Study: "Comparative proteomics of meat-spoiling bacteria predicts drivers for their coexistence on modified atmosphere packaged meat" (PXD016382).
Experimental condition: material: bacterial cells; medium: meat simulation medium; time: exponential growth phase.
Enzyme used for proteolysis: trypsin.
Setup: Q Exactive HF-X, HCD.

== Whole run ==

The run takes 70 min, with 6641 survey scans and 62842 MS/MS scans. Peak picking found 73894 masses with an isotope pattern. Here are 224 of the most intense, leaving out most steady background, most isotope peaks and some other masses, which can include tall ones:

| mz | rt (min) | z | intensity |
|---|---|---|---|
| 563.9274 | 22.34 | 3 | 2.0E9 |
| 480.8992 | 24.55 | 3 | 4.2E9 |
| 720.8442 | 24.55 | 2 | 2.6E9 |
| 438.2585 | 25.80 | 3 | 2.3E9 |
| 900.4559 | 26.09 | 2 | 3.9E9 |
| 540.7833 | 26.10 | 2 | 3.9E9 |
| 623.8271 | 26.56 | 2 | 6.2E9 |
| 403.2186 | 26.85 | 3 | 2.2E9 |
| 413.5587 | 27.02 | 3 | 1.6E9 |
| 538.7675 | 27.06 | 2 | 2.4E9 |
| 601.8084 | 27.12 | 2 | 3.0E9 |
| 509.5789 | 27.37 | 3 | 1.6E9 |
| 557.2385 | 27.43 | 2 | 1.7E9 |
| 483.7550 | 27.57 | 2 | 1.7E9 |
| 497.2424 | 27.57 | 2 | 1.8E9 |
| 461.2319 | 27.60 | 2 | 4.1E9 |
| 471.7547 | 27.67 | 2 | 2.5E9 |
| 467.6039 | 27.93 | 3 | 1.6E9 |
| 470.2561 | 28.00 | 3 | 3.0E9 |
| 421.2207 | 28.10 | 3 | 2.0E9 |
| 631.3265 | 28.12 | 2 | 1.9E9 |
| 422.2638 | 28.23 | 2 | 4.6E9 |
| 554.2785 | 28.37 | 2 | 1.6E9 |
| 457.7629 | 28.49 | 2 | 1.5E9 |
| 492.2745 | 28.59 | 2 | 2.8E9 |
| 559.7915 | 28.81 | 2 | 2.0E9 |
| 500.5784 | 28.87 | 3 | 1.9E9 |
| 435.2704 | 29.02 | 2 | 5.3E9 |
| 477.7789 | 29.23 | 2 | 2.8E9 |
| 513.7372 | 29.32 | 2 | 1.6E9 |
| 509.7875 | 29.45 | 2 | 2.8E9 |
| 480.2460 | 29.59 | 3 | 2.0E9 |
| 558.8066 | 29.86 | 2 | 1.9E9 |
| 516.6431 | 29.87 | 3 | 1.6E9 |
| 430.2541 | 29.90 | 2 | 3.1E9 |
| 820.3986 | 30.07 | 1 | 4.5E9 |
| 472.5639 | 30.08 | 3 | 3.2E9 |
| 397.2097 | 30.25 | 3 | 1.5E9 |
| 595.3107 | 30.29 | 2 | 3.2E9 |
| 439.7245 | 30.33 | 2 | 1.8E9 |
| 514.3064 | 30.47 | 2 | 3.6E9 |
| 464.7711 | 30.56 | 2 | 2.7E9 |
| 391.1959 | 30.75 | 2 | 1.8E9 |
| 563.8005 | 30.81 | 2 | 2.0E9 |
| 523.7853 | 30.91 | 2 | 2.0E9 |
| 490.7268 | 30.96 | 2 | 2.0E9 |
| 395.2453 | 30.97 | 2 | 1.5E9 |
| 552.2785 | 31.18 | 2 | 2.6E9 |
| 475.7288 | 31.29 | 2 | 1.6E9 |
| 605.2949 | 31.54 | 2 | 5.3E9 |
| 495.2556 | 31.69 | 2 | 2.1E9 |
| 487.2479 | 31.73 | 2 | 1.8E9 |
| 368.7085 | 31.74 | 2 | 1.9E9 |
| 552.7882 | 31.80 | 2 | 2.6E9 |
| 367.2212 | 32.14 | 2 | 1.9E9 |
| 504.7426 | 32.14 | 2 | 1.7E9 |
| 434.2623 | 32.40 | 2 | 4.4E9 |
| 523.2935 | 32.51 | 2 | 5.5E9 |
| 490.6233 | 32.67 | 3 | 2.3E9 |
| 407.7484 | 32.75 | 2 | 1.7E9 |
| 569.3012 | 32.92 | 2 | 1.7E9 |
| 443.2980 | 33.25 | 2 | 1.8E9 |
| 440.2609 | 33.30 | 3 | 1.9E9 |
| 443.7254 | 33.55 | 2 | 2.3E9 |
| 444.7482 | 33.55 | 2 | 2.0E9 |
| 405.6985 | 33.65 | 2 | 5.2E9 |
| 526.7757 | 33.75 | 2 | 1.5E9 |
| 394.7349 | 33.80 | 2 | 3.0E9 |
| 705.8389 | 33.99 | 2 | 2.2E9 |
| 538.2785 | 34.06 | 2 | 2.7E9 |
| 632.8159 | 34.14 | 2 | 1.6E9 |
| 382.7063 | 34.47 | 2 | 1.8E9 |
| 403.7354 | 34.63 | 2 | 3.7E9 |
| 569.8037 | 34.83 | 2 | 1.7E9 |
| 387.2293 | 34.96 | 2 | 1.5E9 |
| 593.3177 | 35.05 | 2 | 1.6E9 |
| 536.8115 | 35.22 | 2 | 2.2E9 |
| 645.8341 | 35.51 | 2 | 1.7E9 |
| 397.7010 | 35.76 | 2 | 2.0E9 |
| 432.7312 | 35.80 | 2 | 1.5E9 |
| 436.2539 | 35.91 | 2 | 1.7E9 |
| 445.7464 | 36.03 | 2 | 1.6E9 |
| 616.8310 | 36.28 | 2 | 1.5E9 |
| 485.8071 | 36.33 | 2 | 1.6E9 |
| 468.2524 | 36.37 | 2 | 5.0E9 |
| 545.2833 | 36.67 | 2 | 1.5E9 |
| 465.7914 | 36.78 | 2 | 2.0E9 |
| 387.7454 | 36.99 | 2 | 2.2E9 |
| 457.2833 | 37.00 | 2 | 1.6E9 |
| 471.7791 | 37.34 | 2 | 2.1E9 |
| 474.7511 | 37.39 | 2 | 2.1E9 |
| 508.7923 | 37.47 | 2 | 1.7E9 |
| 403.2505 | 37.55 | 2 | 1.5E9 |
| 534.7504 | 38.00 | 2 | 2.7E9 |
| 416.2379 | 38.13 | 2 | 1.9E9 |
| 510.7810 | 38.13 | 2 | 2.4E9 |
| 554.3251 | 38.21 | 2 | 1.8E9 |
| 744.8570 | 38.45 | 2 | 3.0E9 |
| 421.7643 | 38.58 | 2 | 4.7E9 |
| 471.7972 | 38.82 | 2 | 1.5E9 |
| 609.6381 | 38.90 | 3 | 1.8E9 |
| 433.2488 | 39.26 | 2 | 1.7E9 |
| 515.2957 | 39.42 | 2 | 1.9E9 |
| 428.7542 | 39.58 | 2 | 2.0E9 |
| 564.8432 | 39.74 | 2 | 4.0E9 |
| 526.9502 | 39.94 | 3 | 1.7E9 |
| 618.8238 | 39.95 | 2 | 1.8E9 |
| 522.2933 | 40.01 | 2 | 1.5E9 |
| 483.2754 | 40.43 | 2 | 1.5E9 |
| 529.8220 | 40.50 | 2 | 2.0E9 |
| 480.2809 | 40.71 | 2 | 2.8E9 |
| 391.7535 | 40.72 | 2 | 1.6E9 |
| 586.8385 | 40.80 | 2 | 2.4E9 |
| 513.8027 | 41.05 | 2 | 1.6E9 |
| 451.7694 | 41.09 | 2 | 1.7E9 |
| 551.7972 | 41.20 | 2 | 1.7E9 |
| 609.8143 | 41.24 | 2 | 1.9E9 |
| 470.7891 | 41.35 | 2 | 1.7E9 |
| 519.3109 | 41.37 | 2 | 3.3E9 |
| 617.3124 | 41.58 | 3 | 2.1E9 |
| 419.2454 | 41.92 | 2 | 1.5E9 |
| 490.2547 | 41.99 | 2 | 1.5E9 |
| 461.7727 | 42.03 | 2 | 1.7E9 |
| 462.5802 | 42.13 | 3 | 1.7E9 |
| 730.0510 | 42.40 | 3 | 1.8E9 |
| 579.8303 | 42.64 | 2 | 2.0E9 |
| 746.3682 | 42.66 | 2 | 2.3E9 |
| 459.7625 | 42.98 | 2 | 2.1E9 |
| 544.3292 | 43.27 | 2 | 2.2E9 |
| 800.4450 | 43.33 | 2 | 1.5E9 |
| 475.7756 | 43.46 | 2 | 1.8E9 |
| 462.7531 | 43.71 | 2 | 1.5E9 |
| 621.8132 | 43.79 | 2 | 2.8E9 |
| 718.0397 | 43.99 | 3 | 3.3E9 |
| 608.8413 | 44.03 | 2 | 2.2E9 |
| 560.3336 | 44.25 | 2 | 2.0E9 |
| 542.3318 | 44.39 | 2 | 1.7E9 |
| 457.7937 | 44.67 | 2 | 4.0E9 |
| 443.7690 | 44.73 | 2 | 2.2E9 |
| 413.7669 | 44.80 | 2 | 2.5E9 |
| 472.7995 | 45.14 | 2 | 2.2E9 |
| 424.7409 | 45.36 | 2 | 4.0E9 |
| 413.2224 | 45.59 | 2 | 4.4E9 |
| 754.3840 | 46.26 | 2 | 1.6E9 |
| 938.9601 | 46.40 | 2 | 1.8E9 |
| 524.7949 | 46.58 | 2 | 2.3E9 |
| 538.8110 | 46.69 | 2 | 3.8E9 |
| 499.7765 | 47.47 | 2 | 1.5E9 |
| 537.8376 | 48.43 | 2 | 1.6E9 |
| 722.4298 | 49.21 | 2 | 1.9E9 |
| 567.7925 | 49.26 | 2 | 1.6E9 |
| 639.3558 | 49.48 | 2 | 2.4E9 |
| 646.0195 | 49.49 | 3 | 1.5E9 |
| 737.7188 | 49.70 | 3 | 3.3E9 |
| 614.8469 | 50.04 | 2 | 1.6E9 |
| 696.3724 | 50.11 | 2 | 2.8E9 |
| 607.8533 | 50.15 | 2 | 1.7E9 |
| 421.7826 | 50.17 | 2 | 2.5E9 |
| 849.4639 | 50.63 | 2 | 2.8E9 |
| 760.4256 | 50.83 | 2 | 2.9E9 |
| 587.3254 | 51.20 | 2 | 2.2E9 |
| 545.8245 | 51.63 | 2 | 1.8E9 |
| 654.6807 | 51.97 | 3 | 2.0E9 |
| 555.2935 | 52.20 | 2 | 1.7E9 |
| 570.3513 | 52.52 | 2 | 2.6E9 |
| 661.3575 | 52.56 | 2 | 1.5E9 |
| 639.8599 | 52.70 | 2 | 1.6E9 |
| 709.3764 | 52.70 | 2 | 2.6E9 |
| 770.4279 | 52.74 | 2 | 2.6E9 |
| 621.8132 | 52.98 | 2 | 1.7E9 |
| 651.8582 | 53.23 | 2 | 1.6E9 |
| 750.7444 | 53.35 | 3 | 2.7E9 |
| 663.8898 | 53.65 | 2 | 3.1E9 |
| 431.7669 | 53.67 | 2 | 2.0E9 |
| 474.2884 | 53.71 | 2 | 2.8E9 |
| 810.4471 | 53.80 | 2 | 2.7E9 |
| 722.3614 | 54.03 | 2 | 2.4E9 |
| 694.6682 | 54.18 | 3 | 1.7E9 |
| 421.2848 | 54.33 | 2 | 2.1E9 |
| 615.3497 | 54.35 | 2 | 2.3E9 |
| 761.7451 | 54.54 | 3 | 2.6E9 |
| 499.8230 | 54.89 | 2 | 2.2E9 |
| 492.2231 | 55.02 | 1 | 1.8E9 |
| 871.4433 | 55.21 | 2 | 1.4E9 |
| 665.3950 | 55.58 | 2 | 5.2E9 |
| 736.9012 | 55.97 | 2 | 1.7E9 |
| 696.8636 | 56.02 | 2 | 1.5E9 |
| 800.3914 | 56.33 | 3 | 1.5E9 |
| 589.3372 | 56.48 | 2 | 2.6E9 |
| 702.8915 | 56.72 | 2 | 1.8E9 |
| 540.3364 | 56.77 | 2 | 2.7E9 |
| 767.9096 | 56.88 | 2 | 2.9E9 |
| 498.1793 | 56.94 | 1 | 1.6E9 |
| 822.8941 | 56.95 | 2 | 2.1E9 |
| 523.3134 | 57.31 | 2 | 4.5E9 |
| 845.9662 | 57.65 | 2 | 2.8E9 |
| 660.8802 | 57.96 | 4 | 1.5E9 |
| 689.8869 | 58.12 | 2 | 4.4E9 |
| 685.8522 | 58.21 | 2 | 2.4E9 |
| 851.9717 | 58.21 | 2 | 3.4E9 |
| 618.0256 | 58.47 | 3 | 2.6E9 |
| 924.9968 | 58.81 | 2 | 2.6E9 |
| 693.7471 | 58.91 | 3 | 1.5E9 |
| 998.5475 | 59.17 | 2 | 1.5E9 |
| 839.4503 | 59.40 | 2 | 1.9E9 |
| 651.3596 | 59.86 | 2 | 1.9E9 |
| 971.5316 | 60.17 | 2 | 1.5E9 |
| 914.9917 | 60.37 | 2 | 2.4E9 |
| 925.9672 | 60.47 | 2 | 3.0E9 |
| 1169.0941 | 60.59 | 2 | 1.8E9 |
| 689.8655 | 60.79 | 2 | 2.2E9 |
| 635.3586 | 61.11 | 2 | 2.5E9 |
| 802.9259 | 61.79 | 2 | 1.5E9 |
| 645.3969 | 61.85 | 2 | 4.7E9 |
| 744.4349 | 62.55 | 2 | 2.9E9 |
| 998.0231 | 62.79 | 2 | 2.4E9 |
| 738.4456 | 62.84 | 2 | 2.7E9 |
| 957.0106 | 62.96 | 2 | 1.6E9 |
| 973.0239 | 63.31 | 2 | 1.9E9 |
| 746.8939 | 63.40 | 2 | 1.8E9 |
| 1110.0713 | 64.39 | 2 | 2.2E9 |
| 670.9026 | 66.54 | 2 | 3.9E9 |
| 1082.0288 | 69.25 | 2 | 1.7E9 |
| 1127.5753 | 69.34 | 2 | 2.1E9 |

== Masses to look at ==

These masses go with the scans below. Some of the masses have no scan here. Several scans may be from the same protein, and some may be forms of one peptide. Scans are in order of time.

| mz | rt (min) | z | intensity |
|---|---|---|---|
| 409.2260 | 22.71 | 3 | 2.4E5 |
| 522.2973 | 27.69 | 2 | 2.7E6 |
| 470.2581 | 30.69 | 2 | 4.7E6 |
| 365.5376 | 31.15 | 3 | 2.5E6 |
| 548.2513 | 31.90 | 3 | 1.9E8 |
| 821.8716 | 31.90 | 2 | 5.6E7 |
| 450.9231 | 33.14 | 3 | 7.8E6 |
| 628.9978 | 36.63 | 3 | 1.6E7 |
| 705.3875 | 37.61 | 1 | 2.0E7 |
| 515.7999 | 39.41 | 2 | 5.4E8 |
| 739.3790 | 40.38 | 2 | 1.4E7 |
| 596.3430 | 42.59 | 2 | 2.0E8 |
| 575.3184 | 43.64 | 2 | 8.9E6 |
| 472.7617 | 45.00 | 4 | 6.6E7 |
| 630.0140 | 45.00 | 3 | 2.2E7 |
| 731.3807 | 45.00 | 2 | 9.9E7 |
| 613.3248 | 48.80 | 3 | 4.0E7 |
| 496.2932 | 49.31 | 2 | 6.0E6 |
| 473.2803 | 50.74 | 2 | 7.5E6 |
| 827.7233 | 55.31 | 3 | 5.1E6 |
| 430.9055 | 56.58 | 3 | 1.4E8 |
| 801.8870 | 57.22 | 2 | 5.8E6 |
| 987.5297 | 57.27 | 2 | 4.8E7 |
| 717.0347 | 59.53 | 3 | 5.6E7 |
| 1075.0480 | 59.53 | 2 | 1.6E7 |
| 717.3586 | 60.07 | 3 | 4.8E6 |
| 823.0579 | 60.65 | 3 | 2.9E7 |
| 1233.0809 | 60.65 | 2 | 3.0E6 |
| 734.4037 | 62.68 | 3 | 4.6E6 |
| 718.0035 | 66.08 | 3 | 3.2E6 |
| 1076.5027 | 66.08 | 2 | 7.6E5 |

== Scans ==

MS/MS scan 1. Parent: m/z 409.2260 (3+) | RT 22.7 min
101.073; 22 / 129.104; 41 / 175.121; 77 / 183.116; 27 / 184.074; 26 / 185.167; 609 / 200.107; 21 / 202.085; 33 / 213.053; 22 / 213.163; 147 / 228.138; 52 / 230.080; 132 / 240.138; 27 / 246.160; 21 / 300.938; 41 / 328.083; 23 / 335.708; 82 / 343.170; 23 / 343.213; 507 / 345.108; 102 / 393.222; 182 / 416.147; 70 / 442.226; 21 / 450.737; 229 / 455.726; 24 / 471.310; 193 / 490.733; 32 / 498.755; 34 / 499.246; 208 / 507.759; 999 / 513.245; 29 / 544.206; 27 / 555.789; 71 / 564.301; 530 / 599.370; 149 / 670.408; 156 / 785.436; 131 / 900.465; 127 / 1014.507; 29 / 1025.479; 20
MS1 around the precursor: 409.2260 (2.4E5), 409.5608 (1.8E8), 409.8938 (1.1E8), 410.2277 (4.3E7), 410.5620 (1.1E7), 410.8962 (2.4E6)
Annotation: nothing assigned
Candidate: unidentified

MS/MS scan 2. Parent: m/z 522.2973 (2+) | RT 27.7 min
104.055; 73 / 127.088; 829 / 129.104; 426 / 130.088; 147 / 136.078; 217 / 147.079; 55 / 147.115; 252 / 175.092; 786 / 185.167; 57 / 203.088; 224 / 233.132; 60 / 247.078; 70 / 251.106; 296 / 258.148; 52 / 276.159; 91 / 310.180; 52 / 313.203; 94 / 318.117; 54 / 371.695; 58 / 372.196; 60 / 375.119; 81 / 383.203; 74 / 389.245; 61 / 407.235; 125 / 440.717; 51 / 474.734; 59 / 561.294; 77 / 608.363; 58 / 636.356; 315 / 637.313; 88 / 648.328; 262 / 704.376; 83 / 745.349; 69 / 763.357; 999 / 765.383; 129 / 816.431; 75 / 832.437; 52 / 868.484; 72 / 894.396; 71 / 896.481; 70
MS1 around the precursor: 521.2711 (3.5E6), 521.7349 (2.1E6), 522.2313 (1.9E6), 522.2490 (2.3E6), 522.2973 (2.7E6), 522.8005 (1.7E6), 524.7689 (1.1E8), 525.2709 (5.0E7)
Annotation: nothing assigned
Candidate: none found

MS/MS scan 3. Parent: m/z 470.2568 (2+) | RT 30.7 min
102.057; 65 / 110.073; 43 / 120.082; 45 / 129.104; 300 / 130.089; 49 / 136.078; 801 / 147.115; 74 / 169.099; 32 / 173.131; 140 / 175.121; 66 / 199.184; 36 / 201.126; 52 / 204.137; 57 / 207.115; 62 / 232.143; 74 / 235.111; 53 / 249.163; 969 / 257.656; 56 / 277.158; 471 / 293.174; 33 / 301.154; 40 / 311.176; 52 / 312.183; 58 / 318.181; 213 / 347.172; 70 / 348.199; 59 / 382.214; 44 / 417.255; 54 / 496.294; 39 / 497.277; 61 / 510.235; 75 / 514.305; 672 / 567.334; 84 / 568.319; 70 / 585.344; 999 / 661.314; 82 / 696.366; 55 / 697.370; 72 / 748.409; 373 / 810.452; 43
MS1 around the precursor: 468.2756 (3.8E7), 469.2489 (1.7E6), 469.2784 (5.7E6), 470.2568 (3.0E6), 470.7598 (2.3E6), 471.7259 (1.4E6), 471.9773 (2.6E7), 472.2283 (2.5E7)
Annotation:
147.115	y1 +K
204.137	y2 +G
318.181	y3 +N
697.370	y6 +EIH
810.452	y7 +I
129.104	y1-H2O
130.089	y1-NH3
301.154	y3-NH3
102.057	a1
110.073	immonium H
Candidate: EIEIHNGK
Conf.: good, 90%
Next best: none
Protein: DAK2 domain-containing protein (KII88_03830, A0AB35FYT3, Leuconostoc gelidum)

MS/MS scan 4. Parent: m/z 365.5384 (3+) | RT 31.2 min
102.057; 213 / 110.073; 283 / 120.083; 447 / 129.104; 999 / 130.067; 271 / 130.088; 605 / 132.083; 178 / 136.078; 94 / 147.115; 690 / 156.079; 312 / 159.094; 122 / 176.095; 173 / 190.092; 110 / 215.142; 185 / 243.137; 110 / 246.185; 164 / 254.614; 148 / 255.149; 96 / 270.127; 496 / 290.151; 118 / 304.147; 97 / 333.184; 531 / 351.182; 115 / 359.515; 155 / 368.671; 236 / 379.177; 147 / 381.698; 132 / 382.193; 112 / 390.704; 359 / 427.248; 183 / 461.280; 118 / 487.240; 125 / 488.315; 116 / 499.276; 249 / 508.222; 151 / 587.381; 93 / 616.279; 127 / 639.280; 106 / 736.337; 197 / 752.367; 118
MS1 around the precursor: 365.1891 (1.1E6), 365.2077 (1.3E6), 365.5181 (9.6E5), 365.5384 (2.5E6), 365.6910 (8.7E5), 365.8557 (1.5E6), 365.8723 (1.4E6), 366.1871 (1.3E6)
Annotation:
147.115	y1 +K
246.185	y2 +V
736.337	b6
130.088	y1-NH3
136.078	immonium Y
159.094	immonium W
Candidate: WYLTGDLVK
Conf.: speculative, 35%
Next best: KFTENDLVK as its M+1 isotope - speculative, 25%
The fragments do not clearly separate these candidates.
Protein: YslB family protein (KII88_03375, A0AB35FYZ9, Leuconostoc gelidum), if the peptide is right

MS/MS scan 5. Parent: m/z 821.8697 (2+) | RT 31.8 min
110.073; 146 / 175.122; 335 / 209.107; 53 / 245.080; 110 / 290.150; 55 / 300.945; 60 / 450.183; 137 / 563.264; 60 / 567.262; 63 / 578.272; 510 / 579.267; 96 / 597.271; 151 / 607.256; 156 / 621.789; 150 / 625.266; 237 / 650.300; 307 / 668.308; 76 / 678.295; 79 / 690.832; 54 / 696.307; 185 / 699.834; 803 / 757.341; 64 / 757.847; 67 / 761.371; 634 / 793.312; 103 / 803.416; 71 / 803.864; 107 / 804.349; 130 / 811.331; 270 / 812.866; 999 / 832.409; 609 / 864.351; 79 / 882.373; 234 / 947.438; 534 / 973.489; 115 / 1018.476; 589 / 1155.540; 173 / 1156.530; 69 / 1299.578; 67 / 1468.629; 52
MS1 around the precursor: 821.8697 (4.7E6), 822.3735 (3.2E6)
Annotation:
175.122	y1 +R
290.150	y2 +D
450.183	y3 +C[Carbamidomethyl]
563.264	y4 +L
761.371	y6 +PT
832.409	y7 +A
947.438	y8 +D
1018.476	y9 +A
1155.540	y10 +H
578.272	y10++
621.789	y11++ +S
650.300	y12++ +G
699.834	y13++ +V
757.341	y14++ +D
245.080	b2 +ED
625.266	b6
696.307	b7 +A
811.331	b8 +D
882.373	b9 +A
1468.629	b14
690.832	y13-H2O++
607.256	b6-H2O
678.295	b7-H2O
597.271	a6
668.308	a7
812.866	precursor-H2O++
209.107	HA internal
110.073	immonium H
757.847	y14++ 13C
Candidate: EDVGSHADAPTLC[Carbamidomethyl]DR
Conf.: firm, 99%
Next best: none
Protein: Isoleucine--tRNA ligase (ileS, A0AAW9KAK8)

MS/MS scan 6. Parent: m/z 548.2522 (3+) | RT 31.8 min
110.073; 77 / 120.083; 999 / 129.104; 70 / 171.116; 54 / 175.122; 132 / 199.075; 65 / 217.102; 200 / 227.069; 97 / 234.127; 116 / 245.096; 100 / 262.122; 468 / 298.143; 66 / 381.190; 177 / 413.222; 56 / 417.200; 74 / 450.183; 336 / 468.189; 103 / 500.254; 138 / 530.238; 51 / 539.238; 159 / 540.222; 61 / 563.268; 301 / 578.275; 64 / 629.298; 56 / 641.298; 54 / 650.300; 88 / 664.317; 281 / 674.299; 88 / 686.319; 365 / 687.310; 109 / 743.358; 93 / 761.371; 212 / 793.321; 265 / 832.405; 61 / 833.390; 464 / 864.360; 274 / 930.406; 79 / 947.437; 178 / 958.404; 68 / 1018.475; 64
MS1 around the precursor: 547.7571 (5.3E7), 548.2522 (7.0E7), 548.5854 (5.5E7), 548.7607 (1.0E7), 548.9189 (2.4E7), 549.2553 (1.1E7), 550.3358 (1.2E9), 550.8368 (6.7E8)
The same neutral mass as scan 5, in a different charge state and at about the same time. Shared peaks include that scan's y3, y4, y6, y7, y8, y9, y10++ and y12++.
Annotation:
175.122	y1 +R
450.183	y3 +C[Carbamidomethyl]D
563.268	y4 +L
664.317	y5 +T
761.371	y6 +P
381.190	y6++
832.405	y7 +A
947.437	y8 +D
1018.475	y9 +A
578.275	y10++ +H
650.300	y12++ +GS
743.358	y6-H2O
930.406	y8-NH3
641.298	y12-H2O++
227.069	b2-H2O
793.321	b8-H2O
864.360	b9-H2O
110.073	immonium H
Candidate: EDVGSHADAPTLC[Carbamidomethyl]DR
Conf.: firm, 99%
Next best: none
Protein: Isoleucine--tRNA ligase (ileS, A0AAW9KAK8)
Further peaks fit a co-eluting peptide: FNFGESHEK/2 at m/z 547.76, with b2 262.122, y3 413.222, y4 500.254, y5 629.298, y6 686.319, y7 833.390

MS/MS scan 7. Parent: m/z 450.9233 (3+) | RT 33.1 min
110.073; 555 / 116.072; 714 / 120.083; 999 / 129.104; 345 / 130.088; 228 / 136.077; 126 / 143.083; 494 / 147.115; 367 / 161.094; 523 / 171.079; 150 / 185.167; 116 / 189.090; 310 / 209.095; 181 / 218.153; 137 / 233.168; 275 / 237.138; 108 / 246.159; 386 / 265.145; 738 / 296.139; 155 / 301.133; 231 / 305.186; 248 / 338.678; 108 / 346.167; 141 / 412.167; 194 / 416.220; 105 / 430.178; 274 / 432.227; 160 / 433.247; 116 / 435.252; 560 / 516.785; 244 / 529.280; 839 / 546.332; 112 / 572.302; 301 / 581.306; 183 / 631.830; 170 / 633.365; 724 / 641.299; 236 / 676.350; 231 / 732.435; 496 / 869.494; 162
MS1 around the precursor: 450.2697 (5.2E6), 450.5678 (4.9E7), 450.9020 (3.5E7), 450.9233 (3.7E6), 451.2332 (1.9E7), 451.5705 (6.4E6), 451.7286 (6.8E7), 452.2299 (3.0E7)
Annotation: nothing assigned
Candidate: unidentified

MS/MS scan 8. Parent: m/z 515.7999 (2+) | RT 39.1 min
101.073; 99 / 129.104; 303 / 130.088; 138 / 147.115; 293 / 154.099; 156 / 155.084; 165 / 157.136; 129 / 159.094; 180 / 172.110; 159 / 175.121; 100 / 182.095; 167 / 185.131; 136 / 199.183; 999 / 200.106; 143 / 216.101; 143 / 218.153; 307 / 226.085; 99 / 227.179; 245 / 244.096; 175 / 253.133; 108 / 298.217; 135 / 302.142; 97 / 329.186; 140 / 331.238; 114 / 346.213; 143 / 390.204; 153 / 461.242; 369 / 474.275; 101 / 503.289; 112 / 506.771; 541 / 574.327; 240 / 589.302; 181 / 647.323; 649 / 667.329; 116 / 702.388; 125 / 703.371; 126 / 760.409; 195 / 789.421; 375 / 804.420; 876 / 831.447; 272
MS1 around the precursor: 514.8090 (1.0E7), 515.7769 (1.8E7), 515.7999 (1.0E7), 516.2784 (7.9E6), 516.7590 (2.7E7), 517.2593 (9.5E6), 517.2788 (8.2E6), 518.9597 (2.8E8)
Annotation:
147.115	y1 +K
390.204	y3 +NE
503.289	y4 +L
574.327	y5 +A
703.371	y6 +E
804.420	y7 +T
227.179	b2 +LI
129.104	y1-H2O
130.088	y1-NH3
199.183	a2
Candidate: LITEALNEK
Conf.: firm, 99%
Next best: none
Protein: Isoleucine--tRNA ligase (ileS, A0AAW9KAK8)
Further peaks fit a co-eluting peptide: QAALWDQAK/2 at m/z 515.78, with b2 200.106, y2 218.153, y3 346.213, y4 461.242, y5 647.323, y6 760.409, y7 831.447

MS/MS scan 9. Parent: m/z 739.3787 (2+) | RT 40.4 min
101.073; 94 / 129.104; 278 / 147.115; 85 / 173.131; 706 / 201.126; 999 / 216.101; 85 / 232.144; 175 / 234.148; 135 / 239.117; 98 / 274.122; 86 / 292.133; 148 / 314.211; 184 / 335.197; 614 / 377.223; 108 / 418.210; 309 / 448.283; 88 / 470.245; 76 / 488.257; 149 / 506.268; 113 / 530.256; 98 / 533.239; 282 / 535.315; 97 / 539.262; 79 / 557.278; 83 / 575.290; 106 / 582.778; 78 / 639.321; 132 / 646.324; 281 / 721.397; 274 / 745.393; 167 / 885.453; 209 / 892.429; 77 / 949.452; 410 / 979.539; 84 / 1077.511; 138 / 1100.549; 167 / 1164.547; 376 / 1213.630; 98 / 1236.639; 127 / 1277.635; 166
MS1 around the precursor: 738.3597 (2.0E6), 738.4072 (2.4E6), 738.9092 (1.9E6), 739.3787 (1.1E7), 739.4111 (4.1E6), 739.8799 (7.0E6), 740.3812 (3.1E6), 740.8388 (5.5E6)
Annotation:
232.144	y2 +GR
418.210	y4 +GE
533.239	y5 +D
646.324	y6 +L
745.393	y7 +V
892.429	y8 +M[Oxidation]
949.452	y9 +G
1077.511	y10 +Q
539.262	y10++
1164.547	y11 +S
582.778	y11++
1277.635	y12 +L
639.321	y12++
201.126	b2 +TV
314.211	b3 +L
885.453	y9-CH4SO
530.256	y10-H2O++
1213.630	y12-CH4SO
1100.549	b11-NH3
173.131	a2
216.101	SQ internal
101.073	immonium Q
Candidate: TVLSQGM[Oxidation]VLDGEGR
Conf.: firm, 99%
Next best: none
Protein: Isoleucine--tRNA ligase (ileS, A0AAW9KAK8)

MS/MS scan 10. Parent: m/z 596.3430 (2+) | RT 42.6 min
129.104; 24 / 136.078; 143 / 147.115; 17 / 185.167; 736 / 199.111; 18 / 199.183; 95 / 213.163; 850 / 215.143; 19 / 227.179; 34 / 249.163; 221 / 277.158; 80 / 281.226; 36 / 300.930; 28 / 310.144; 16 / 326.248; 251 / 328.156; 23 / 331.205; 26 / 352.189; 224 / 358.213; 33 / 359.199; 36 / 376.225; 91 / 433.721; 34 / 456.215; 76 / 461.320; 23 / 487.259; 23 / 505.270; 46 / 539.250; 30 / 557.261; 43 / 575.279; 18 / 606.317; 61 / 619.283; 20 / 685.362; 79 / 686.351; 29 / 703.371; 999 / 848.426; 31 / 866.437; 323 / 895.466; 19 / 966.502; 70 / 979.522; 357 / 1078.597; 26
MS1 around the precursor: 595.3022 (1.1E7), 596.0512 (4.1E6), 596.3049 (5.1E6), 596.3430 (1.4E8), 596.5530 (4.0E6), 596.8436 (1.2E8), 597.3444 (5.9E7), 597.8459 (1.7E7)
Annotation:
147.115	y1 +K
376.225	y3 +QT
505.270	y4 +E
606.317	y5 +T
703.371	y6 +P
352.189	y6++
866.437	y7 +Y
433.721	y7++
979.522	y8 +L
1078.597	y9 +V
213.163	b2 +LV
326.248	b3 +L
129.104	y1-H2O
358.213	y3-H2O
359.199	y3-NH3
487.259	y4-H2O
685.362	y6-H2O
686.351	y6-NH3
848.426	y7-H2O
185.167	a2
199.111	PT internal
249.163	LY-CO internal
277.158	LY internal
310.144	PTE-H2O internal
328.156	PTE internal
456.215	PTEQ internal
557.261	PTEQT internal
136.078	immonium Y
Candidate: LVLYPTEQTK
Conf.: firm, 99%
Next best: none
Protein: Isoleucine--tRNA ligase (ileS, A0AAW9KAK8)

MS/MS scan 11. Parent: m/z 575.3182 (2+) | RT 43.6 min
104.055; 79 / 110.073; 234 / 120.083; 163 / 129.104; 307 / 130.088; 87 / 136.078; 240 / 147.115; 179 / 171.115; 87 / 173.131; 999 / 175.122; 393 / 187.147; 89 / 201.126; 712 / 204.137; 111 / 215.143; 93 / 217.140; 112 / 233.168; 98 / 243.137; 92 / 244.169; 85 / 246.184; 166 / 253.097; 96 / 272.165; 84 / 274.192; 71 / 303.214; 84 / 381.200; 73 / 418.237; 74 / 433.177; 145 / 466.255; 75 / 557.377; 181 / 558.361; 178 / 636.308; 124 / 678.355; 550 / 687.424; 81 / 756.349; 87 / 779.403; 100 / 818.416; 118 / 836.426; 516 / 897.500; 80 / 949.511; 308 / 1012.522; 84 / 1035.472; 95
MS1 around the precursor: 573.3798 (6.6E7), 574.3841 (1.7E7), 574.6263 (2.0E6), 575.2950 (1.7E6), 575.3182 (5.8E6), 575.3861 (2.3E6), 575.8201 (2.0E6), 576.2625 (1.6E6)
Annotation:
147.115	y1 +K
246.184	y2 +V
418.237	y4 +GD
678.355	y6 +PY
779.403	y7 +T
836.426	y8 +G
949.511	y9 +I
201.126	b2 +SL
129.104	y1-H2O
130.088	y1-NH3
381.200	y7-H2O++
818.416	y8-H2O
466.255	y9-H2O++
173.131	a2
171.115	IG internal
272.165	IGT internal
433.177	PYGD internal
136.078	immonium Y
Candidate: SLIGTPYGDVK
Conf.: firm, 99%
Next best: none
Protein: LD-carboxypeptidase (RAK27_05095, A0AAW9JR87)

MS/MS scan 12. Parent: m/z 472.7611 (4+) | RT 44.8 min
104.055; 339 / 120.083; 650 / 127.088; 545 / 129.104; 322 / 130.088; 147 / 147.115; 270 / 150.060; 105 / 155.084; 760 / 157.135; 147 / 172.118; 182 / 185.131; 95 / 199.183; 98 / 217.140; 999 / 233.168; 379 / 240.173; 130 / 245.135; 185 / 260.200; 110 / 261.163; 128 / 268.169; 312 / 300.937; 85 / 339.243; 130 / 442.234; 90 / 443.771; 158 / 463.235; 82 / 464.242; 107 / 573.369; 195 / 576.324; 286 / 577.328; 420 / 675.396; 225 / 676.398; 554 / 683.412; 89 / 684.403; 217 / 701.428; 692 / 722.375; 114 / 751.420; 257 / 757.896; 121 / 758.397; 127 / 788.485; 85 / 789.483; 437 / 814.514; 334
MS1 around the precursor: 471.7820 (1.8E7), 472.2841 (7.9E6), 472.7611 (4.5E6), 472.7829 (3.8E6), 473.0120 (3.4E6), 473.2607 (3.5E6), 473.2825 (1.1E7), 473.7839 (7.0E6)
Annotation:
147.115	y1 +K
260.200	y2 +I
751.420	y7
722.375	y13++
757.896	y14++ +A
261.163	b2 +FL
129.104	y1-H2O
130.088	y1-NH3
233.168	a2
120.083	immonium F
758.397	y14++ 13C
Candidate: FLLANTSDFKPAEHGIK
Conf.: good, 90%
Next best: none
Protein: Isoleucine--tRNA ligase (ileS, A0AAW9KAK8)
Further peaks fit a co-eluting peptide: GPLVLNAMK/2 at m/z 471.78, with b2 155.084, b3 268.169, y5 576.324, y6 675.396, y7 788.485

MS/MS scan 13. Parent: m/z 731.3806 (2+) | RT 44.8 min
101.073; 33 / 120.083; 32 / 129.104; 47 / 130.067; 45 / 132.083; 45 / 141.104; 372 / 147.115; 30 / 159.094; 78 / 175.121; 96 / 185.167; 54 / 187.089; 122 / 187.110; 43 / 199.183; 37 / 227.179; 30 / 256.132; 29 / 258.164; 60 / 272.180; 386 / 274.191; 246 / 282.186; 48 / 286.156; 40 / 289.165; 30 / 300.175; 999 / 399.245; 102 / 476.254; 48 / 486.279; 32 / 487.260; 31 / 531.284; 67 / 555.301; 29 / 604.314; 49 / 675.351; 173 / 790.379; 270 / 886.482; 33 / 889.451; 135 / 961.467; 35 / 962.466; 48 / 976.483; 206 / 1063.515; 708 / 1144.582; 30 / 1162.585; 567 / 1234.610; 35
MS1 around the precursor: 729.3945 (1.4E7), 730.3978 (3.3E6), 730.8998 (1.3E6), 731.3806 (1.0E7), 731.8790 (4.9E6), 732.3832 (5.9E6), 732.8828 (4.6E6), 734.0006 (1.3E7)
Annotation:
175.121	y1 +R
274.191	y2 +V
476.254	y4 +SD
604.314	y5 +Q
675.351	y6 +A
790.379	y7 +D
889.451	y8 +V
976.483	y9 +S
1063.515	y10 +S
1162.585	y11 +V
300.175	b2 +LW
399.245	b3 +V
486.279	b4 +S
1144.582	y11-H2O
555.301	b5-H2O
272.180	a2
187.110	VS internal
258.164	WV-CO internal
286.156	WV internal
101.073	immonium Q
159.094	immonium W
Candidate: LWVSSVDAQSDVR
Conf.: firm, 99%
Next best: none
Protein: Isoleucine--tRNA ligase (ileS, A0AAW9KAK8)

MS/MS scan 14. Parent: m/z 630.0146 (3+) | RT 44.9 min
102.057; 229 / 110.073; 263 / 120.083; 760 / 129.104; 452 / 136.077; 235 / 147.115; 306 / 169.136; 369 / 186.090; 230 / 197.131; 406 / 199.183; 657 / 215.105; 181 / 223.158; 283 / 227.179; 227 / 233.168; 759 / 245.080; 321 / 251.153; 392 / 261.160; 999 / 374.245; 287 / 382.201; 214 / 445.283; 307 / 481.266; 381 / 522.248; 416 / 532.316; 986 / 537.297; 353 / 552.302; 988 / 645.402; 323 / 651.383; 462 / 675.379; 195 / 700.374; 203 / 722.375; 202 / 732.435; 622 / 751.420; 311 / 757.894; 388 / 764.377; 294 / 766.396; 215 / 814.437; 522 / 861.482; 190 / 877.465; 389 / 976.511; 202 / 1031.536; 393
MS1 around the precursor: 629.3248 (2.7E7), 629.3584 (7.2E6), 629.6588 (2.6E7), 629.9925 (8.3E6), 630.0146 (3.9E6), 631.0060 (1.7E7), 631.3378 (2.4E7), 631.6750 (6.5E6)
The same neutral mass as scan 12, in a different charge state and at about the same time. Recurring here: scan 12's b2, y1, y7, y13++ and y14++.
Annotation:
147.115	y1 +K
751.420	y7
722.375	y13++
757.894	y14++ +A
814.437	y15++ +L
261.160	b2 +FL
374.245	b3 +L
445.283	b4 +A
129.104	y1-H2O
233.168	a2
102.057	immonium E
110.073	immonium H
120.083	immonium F
Candidate: FLLANTSDFKPAEHGIK
Conf.: good, 90%
Next best: none
Protein: Isoleucine--tRNA ligase (ileS, A0AAW9KAK8)

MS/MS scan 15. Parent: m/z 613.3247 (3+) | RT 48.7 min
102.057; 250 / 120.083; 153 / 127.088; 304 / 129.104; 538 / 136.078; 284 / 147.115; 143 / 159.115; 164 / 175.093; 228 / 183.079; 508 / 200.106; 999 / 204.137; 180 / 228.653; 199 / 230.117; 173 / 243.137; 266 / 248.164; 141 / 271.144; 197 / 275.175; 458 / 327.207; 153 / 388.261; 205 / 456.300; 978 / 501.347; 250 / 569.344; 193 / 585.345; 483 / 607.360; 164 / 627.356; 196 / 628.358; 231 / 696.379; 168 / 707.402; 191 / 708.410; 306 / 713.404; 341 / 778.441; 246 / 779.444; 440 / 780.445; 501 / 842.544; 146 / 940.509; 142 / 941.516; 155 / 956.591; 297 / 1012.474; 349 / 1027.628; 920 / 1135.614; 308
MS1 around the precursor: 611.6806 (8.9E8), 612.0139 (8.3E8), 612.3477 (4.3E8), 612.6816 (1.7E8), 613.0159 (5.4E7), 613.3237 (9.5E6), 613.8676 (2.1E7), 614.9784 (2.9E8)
Annotation: nothing assigned
Candidate: not identified

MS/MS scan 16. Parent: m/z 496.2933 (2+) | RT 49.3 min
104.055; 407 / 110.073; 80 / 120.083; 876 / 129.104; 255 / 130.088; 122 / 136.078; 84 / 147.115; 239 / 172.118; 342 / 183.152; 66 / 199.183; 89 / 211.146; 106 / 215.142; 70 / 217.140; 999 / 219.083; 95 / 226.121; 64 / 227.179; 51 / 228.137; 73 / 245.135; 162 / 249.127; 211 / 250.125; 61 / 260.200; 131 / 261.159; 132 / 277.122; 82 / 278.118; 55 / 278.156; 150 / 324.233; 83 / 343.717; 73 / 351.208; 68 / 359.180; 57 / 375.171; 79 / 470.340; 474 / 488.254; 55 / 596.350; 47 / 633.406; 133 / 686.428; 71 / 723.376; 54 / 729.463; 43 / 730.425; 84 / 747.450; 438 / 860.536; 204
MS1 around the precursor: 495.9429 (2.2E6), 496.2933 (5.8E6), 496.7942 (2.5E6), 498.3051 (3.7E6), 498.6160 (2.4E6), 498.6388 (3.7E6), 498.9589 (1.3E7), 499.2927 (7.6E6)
Annotation:
147.115	y1 +K
260.200	y2 +L
470.340	y4 +PI
633.406	y5 +Y
747.450	y6 +N
860.536	y7 +L
245.135	b2 +ML
359.180	b3 +N
129.104	y1-H2O
130.088	y1-NH3
730.425	y6-NH3
217.140	a2
183.152	PI-CO internal
199.183	IL-CO internal
211.146	PI internal
227.179	IL internal
228.137	LN internal
278.118	NY internal
324.233	PIL internal
375.171	NYP internal
488.254	LNYP internal
104.055	immonium M
136.078	immonium Y
Candidate: MLNYPILK
Conf.: firm, 99%
Next best: none
Protein: LD-carboxypeptidase (RAK27_05095, A0AAW9JR87)

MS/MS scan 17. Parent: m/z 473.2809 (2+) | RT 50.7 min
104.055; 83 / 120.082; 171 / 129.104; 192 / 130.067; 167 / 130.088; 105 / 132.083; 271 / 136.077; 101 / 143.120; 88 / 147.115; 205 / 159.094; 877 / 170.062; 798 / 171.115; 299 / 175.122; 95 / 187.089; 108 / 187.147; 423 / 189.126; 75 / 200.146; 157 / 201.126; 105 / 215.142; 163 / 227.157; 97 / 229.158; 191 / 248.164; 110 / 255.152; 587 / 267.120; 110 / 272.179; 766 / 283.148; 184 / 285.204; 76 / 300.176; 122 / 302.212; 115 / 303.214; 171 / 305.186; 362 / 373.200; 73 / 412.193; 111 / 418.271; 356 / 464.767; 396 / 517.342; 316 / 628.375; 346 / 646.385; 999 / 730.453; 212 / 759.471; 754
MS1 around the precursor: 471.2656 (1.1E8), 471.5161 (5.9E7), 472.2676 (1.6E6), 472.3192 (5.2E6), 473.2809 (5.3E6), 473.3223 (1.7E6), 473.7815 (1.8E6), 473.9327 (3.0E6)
Annotation:
147.115	y1 +K
248.164	y2 +T
305.186	y3 +G
418.271	y4 +L
517.342	y5 +V
646.385	y6 +E
759.471	y7 +L
300.176	b2 +WL
129.104	y1-H2O
130.088	y1-NH3
201.126	y4-NH3++
628.375	y6-H2O
272.179	a2
464.767	precursor-NH3++
143.120	LG-CO internal
171.115	LG internal
159.094	immonium W
Candidate: WLEVLGTK
Conf.: firm, 99%
Next best: none
Protein: LD-carboxypeptidase (RAK27_05095, A0AAW9JR87)

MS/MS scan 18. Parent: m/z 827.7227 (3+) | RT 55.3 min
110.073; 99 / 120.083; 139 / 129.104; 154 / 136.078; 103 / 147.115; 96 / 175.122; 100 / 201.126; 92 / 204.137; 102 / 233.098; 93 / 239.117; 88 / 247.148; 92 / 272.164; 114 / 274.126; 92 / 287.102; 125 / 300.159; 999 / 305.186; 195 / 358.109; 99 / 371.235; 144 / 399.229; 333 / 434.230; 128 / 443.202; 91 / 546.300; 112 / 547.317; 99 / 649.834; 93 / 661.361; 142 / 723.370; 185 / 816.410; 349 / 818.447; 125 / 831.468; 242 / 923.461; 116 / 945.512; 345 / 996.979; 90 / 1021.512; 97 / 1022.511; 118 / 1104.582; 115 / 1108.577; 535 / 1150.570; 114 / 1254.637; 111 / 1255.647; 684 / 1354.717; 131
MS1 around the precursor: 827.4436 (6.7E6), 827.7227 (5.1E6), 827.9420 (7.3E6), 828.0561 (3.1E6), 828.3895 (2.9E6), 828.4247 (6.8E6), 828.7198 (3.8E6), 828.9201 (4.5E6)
Annotation:
175.122	y1 +R
649.834	y13++
723.370	y14++ +F
816.410	y15++ +W
923.461	y17++ +DV
996.979	y18++ +M[Oxidation]
358.109	b3-H2O
233.098	a2
110.073	immonium H
120.083	immonium F
Candidate: EMDIM[Oxidation]DVWFDSGSSHQAVLAAR
Conf.: good, 90%
Next best: none
Protein: Isoleucine--tRNA ligase (ileS, A0AAW9KAK8)
Further peaks fit a co-eluting peptide: ADIVFYNGLNLETGK/2 at m/z 827.44, with y1 147.115, y2 204.137, b3 300.159, y3 305.186, b4 399.229, y4 434.230, b5 546.300, y5 547.317, y6 661.361, y8 831.468, y9 945.512, y10 1108.577, y11 1255.647, y12 1354.717

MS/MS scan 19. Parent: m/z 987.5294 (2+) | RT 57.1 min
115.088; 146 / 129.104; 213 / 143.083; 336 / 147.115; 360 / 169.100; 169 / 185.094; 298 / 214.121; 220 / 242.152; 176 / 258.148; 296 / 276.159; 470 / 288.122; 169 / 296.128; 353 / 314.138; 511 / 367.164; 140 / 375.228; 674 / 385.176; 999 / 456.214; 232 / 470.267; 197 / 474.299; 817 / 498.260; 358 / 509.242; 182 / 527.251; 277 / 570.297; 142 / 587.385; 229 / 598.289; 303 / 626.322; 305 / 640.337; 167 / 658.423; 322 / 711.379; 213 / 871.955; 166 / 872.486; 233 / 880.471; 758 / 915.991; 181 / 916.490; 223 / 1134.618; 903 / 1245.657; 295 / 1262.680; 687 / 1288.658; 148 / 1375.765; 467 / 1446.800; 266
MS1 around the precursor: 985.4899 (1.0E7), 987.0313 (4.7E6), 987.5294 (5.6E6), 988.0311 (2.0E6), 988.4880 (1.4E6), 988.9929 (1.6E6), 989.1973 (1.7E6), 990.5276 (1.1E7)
Annotation:
147.115	y1 +K
276.159	y2 +E
375.228	y3 +V
474.299	y4 +V
587.385	y5 +I
658.423	y6 +A
1134.618	y10
1262.680	y11 +Q
1375.765	y12 +L
1446.800	y13 +A
880.471	y16++ +PSE
915.991	y17++ +A
143.083	b2 +AA
214.121	b3 +A
527.251	b6 +PSE
598.289	b7 +A
711.379	b8 +L
129.104	y1-H2O
258.148	y2-H2O
1245.657	y11-NH3
871.955	y16-NH3++
509.242	b6-H2O
115.088	a2
570.297	a7
169.100	AP internal
185.094	PS internal
242.152	LQ internal
288.122	SEA internal
296.128	PSE-H2O internal
314.138	PSE internal
385.176	APSE internal
498.260	PSEAL internal
626.322	PSEALQ internal
916.490	y17++ 13C
Candidate: AAAPSEALQFDDVAIVVEK as its M+1 isotope
Conf.: firm, 99%
Next best: none
Protein: Isoleucine--tRNA ligase (ileS, A0AAW9KAK8)

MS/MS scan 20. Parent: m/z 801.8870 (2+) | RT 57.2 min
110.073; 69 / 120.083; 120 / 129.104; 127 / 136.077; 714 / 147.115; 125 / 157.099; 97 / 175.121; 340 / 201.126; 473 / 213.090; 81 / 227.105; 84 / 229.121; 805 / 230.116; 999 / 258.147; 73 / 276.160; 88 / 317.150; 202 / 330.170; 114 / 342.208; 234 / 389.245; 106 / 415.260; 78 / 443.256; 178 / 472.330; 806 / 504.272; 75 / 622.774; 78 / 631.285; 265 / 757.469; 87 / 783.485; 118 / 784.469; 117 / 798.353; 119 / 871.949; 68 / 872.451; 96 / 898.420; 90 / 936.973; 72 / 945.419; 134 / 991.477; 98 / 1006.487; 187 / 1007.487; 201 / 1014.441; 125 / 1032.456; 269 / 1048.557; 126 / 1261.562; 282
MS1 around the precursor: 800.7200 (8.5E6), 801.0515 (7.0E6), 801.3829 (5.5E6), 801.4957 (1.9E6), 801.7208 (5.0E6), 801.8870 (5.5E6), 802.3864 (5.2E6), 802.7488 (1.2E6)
Annotation:
230.116	y2 +PN
317.150	y3 +S
1261.562	y11
631.285	y11++
229.121	b2 +DL
342.208	b3 +L
213.090	y2-NH3
622.774	y11-NH3++
201.126	a2
227.105	PE internal
110.073	immonium H
120.083	immonium F
Candidate: DLLPEGFTHEFSPN
Conf.: fair, 70%
Next best: none
Protein: Isoleucine--tRNA ligase (ileS, A0AAW9KAK8), if the peptide is right

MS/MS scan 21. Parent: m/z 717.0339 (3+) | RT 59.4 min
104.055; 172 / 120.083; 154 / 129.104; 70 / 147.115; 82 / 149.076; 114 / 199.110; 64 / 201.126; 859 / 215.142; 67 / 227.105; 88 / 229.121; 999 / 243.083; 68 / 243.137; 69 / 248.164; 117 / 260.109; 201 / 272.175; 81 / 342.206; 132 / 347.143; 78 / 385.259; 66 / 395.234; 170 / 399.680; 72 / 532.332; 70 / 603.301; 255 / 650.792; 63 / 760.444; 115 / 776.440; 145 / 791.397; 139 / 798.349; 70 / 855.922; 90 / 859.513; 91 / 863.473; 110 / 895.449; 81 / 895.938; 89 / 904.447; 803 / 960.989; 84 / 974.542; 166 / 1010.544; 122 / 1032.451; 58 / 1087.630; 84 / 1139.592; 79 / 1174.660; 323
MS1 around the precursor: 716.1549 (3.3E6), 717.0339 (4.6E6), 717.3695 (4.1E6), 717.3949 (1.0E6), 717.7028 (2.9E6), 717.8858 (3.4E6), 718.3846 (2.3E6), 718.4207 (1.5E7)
Annotation:
147.115	y1 +K
248.164	y2 +T
395.234	y3 +F
776.440	y7
863.473	y8 +S
1010.544	y9 +F
1139.592	y10 +E
791.397	y14++
855.922	y15++ +E
904.447	y16++ +P
603.301	y16+++
960.989	y17++ +L
229.121	b2 +DL
342.206	b3 +L
129.104	y1-H2O
895.449	y16-H2O++
895.938	y16-NH3++
201.126	a2
199.110	PE-CO internal
227.105	PE internal
120.083	immonium F
Candidate: DLLPEGFTHEFSPNGIFTK
Conf.: firm, 99%
Next best: none
Protein: Isoleucine--tRNA ligase (ileS, A0AAW9KAK8)

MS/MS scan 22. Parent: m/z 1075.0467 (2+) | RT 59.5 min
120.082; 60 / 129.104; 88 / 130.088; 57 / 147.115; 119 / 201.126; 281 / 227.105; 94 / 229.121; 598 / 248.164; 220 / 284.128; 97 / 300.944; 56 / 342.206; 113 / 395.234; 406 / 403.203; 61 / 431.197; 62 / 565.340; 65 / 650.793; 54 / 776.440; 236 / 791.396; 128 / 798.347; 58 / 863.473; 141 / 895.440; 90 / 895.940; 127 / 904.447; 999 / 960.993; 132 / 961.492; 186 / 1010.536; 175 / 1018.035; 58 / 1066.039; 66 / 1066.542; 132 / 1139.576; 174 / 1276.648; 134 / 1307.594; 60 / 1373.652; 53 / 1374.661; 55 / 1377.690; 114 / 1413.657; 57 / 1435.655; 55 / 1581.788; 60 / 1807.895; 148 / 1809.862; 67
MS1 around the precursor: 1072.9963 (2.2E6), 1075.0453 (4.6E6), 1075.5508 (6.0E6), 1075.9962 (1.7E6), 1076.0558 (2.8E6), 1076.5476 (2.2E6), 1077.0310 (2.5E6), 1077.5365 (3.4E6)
The same neutral mass as scan 21, at another charge and at about the same time. Shared peaks include that scan's y2, y3, y7, y8, y9, y14++, y16++ and y17++.
Annotation:
147.115	y1 +K
248.164	y2 +T
395.234	y3 +F
565.340	y5 +GI
776.440	y7 +PN
863.473	y8 +S
1010.536	y9 +F
1276.648	y11 +HE
1377.690	y12 +T
1581.788	y14 +GF
791.396	y14++
1807.895	y16 +PE
904.447	y16++
960.993	y17++ +L
229.121	b2 +DL
342.206	b3 +L
1373.652	b12
129.104	y1-H2O
130.088	y1-NH3
895.440	y16-H2O++
895.940	y16-NH3++
201.126	a2
1066.039	precursor-H2O++
1066.542	precursor-NH3++
227.105	PE internal
284.128	PEG internal
431.197	PEGF internal
120.082	immonium F
961.492	y17++ 13C
1374.661	b12 13C
Candidate: DLLPEGFTHEFSPNGIFTK
Conf.: firm, 99%
Next best: none
Protein: Isoleucine--tRNA ligase (ileS, A0AAW9KAK8)

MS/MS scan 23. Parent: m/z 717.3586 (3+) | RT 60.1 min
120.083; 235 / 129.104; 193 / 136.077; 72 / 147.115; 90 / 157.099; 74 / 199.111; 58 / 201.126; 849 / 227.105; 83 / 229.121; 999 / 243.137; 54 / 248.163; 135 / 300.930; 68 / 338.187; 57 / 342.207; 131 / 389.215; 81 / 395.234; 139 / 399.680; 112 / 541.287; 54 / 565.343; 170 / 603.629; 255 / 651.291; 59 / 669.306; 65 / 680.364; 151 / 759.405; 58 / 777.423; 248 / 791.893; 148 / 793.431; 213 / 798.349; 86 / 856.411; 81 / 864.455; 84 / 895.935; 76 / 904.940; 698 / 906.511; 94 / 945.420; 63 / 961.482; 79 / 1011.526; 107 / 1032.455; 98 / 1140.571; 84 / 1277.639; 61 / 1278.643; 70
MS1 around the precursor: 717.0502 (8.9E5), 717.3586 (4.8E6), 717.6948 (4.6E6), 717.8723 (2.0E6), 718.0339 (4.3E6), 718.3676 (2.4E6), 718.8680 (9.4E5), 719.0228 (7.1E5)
Against scan 21, the neutral mass is about 0.97 Da heavier. Shared peaks include that scan's b2, b3, y1, y2 and y3. Moved by the same mass, divided by the ion's charge: scan 21's y7 to 777.423, y8 to 864.455, y9 to 1011.526, y10 to 1140.571, y14++ to 791.893.
Annotation:
147.115	y1 +K
248.163	y2 +T
395.234	y3 +F
565.343	y5 +GI
680.364	y6 +N[Deamidated]
777.423	y7 +P
389.215	y7++
864.455	y8 +S
1011.526	y9 +F
1140.571	y10 +E
1277.639	y11 +H
791.893	y14++ +GFT
856.411	y15++ +E
904.940	y16++ +P
603.629	y16+++
961.482	y17++ +L
229.121	b2 +DL
342.207	b3 +L
129.104	y1-H2O
895.935	y16-H2O++
201.126	a2
199.111	PE-CO internal
227.105	PE internal
669.306	PEGFTH internal
120.083	immonium F
1278.643	y11 13C
Candidate: DLLPEGFTHEFSPN[Deamidated]GIFTK
Conf.: firm, 99%
Next best: none
Protein: Isoleucine--tRNA ligase (ileS, A0AAW9KAK8)

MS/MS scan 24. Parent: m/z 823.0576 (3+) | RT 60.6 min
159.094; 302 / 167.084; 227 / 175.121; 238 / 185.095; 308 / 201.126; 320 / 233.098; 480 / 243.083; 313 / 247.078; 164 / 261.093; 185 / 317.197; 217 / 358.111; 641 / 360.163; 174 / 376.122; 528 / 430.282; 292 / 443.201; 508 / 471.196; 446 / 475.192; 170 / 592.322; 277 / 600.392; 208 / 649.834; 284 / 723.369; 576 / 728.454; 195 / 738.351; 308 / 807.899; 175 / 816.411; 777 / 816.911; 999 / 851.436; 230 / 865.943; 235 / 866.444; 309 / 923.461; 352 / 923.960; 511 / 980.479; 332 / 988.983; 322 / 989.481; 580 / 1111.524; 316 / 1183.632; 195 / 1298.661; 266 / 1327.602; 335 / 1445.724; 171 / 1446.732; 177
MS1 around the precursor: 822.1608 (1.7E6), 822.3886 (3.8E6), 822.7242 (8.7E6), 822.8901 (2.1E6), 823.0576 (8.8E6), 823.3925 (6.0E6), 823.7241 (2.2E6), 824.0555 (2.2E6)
Annotation:
175.121	y1 +R
317.197	y3 +AA
430.282	y4 +L
600.392	y6 +AV
728.454	y7 +Q
1183.632	y12
592.322	y12++
1298.661	y13 +D
649.834	y13++
1445.724	y14 +F
723.369	y14++
816.411	y15++ +W
865.943	y16++ +V
923.461	y17++ +D
988.983	y18++ +M
261.093	b2 +EM
376.122	b3 +D
807.899	y15-NH3++
243.083	b2-H2O
358.111	b3-H2O
471.196	b4-H2O
233.098	a2
247.078	MD internal
360.163	MDI internal
475.192	DIMD internal
159.094	immonium W
816.911	y15++ 13C
866.444	y16++ 13C
923.960	y17++ 13C
989.481	y18++ 13C
1446.732	y14 13C
Candidate: EMDIMDVWFDSGSSHQAVLAAR as its M+2 isotope
Conf.: firm, 99%
Next best: none
Protein: Isoleucine--tRNA ligase (ileS, A0AAW9KAK8)

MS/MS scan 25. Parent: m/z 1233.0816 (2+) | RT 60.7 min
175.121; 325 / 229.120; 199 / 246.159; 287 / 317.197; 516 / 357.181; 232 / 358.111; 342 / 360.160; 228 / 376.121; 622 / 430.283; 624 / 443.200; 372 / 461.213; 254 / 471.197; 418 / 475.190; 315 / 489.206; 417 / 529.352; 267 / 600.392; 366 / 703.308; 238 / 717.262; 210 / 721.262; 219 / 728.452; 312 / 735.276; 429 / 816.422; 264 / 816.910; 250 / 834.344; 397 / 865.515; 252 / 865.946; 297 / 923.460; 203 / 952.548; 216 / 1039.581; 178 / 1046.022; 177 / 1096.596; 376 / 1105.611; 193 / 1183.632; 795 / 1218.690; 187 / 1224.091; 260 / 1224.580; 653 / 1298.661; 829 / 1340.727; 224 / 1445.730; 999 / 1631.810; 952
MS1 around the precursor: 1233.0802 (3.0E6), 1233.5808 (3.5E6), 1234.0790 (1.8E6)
Annotation:
175.121	y1 +R
246.159	y2 +A
317.197	y3 +A
430.283	y4 +L
529.352	y5 +V
600.392	y6 +A
728.452	y7 +Q
865.515	y8 +H
952.548	y9 +S
1039.581	y10 +S
1096.596	y11 +G
1183.632	y12 +S
1298.661	y13 +D
1445.730	y14 +F
1631.810	y15 +W
865.946	y16++ +V
923.460	y17++ +D
376.121	b3 +EMD
489.206	b4 +I
735.276	b6 +MD
834.344	b7 +V
358.111	b3-H2O
471.197	b4-H2O
717.262	b6-H2O
461.213	a4
1224.580	precursor-NH3++
229.120	DI internal
475.190	DIMD internal
Candidate: EMDIMDVWFDSGSSHQAVLAAR
Conf.: firm, 99%
Next best: none
Protein: Isoleucine--tRNA ligase (ileS, A0AAW9KAK8)

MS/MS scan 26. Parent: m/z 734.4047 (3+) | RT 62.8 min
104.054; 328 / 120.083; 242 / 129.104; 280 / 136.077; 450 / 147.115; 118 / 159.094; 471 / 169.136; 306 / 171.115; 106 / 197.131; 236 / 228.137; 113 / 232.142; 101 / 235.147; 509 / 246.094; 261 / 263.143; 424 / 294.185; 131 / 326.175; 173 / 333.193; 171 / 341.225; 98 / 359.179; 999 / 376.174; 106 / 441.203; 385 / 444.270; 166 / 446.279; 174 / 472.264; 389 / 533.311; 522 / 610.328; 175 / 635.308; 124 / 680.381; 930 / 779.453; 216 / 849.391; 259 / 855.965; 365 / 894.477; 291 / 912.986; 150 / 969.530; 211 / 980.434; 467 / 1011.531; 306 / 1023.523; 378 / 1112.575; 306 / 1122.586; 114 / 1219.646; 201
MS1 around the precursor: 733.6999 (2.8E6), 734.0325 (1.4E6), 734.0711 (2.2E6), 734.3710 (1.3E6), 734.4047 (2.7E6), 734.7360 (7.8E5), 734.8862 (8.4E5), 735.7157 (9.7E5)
Annotation: nothing assigned
Candidate: no confident match

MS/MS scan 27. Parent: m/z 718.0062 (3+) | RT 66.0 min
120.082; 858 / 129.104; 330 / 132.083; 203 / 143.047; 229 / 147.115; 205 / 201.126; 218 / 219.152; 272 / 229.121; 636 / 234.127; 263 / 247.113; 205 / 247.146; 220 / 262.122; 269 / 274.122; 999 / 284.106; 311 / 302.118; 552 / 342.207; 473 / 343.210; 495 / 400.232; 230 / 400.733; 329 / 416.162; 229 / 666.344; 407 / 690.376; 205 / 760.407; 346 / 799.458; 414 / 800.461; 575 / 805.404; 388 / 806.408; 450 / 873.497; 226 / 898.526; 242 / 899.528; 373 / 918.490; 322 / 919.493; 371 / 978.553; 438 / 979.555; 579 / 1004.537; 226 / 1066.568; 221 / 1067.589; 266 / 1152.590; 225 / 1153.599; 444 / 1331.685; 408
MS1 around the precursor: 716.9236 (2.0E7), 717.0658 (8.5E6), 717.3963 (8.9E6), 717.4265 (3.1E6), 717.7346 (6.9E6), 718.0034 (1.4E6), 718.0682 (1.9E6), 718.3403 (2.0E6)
Annotation:
147.115	y1 +K
760.407	y6
873.497	y7 +I
1004.537	y8 +M
1331.685	y11 +PTE
666.344	y11++
302.118	b2 +DW
416.162	b3 +N
129.104	y1-H2O
284.106	b2-H2O
274.122	a2
120.082	immonium F
Candidate: DWNFEEPTEMIFDLTHK
Conf.: good, 90%
Next best: none
Protein: LD-carboxypeptidase (RAK27_05095, A0AAW9JR87)
Further peaks fit a co-eluting peptide: VFAKPANAVVSFIDSIDDLK/3 at m/z 717.06, with b2 247.146, y6 690.376, b8 799.458, y7 805.404, b9 898.526, y8 918.490, y10 1152.590

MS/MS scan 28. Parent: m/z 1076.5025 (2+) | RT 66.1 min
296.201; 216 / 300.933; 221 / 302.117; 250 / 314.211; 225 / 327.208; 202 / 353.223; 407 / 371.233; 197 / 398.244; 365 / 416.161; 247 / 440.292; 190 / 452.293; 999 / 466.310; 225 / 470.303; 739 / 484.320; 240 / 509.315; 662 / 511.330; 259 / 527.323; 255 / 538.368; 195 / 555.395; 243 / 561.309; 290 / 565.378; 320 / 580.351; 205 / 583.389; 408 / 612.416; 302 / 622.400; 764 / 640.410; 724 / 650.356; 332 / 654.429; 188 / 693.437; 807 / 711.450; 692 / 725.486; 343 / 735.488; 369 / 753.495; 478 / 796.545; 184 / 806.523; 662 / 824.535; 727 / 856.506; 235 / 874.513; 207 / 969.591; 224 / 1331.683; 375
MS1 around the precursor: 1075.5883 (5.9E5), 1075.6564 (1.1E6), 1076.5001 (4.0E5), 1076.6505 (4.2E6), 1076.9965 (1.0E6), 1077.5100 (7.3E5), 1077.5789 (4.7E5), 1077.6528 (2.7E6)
Same neutral mass as scan 27, in a different charge state and at about the same time. The peaks in common include scan 27's b2, b3 and y11.
Annotation:
1331.683	y11
302.117	b2 +DW
416.161	b3 +N
Candidate: DWNFEEPTEMIFDLTHK
Conf.: tentative, 60%
Next best: none
Protein: LD-carboxypeptidase (RAK27_05095, A0AAW9JR87), if the peptide is right

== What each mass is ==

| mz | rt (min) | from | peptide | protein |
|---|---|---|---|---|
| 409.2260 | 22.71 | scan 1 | no label | - |
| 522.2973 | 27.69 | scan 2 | no label | - |
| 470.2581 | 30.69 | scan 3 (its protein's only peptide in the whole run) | EIEIHNGK | DAK2 domain-containing protein (A0AB35FYT3) (rests on one peptide) |
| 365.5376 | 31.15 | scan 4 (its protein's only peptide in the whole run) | WYLTGDLVK (only a guess) | YslB family protein (A0AB35FYZ9), if the peptide is right (rests on one peptide) |
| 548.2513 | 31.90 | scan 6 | EDVGSHADAPTLC[Carbamidomethyl]DR | ileS |
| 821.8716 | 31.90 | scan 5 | EDVGSHADAPTLC[Carbamidomethyl]DR | ileS |
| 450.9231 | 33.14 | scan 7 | no label | - |
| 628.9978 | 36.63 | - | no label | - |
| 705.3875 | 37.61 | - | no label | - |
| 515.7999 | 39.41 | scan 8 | LITEALNEK | ileS |
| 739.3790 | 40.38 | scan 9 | TVLSQGM[Oxidation]VLDGEGR | ileS |
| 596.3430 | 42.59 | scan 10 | LVLYPTEQTK | ileS |
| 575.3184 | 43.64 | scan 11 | SLIGTPYGDVK | LD-carboxypeptidase (A0AAW9JR87) |
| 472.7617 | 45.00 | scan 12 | FLLANTSDFKPAEHGIK | ileS |
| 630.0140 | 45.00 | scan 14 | FLLANTSDFKPAEHGIK | ileS |
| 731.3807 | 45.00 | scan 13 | LWVSSVDAQSDVR | ileS |
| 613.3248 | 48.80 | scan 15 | no label | - |
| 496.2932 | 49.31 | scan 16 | MLNYPILK | LD-carboxypeptidase (A0AAW9JR87) |
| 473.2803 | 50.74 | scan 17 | WLEVLGTK | LD-carboxypeptidase (A0AAW9JR87) |
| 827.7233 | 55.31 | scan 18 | EMDIM[Oxidation]DVWFDSGSSHQAVLAAR | ileS |
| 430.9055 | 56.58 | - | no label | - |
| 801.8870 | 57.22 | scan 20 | DLLPEGFTHEFSPN (uncertain) | ileS, if the peptide is right |
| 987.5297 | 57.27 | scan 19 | AAAPSEALQFDDVAIVVEK as its M+1 isotope | ileS |
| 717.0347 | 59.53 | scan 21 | DLLPEGFTHEFSPNGIFTK | ileS |
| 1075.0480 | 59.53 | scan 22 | DLLPEGFTHEFSPNGIFTK | ileS |
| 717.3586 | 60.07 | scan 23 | DLLPEGFTHEFSPN[Deamidated]GIFTK | ileS |
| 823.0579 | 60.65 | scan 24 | EMDIMDVWFDSGSSHQAVLAAR as its M+2 isotope | ileS |
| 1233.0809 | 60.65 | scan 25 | EMDIMDVWFDSGSSHQAVLAAR | ileS |
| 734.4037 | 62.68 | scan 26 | no label | - |
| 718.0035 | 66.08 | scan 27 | DWNFEEPTEMIFDLTHK | LD-carboxypeptidase (A0AAW9JR87) |
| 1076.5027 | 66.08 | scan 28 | DWNFEEPTEMIFDLTHK (uncertain) | LD-carboxypeptidase (A0AAW9JR87), if the peptide is right |

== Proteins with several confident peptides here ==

- Scans 5, 6, 8, 9, 10, 12, 13, 14, 18, 19, 21, 22, 23, 24 and 25: 9 peptides of Isoleucine--tRNA ligase (ileS, A0AAW9KAK8). These scans cover residues 371-379, 500-540, 579-592, 618-630, 652-668, 828-837, 863-881 and 895-909 of its 927 residues. Scan 20 may belong here too.
- Scans 11, 16, 17 and 27: 4 peptides of LD-carboxypeptidase (RAK27_05095, A0AAW9JR87). These scans cover residues 1-8, 148-155, 171-187 and 214-224 of its 338 residues. Scan 28 may belong here too.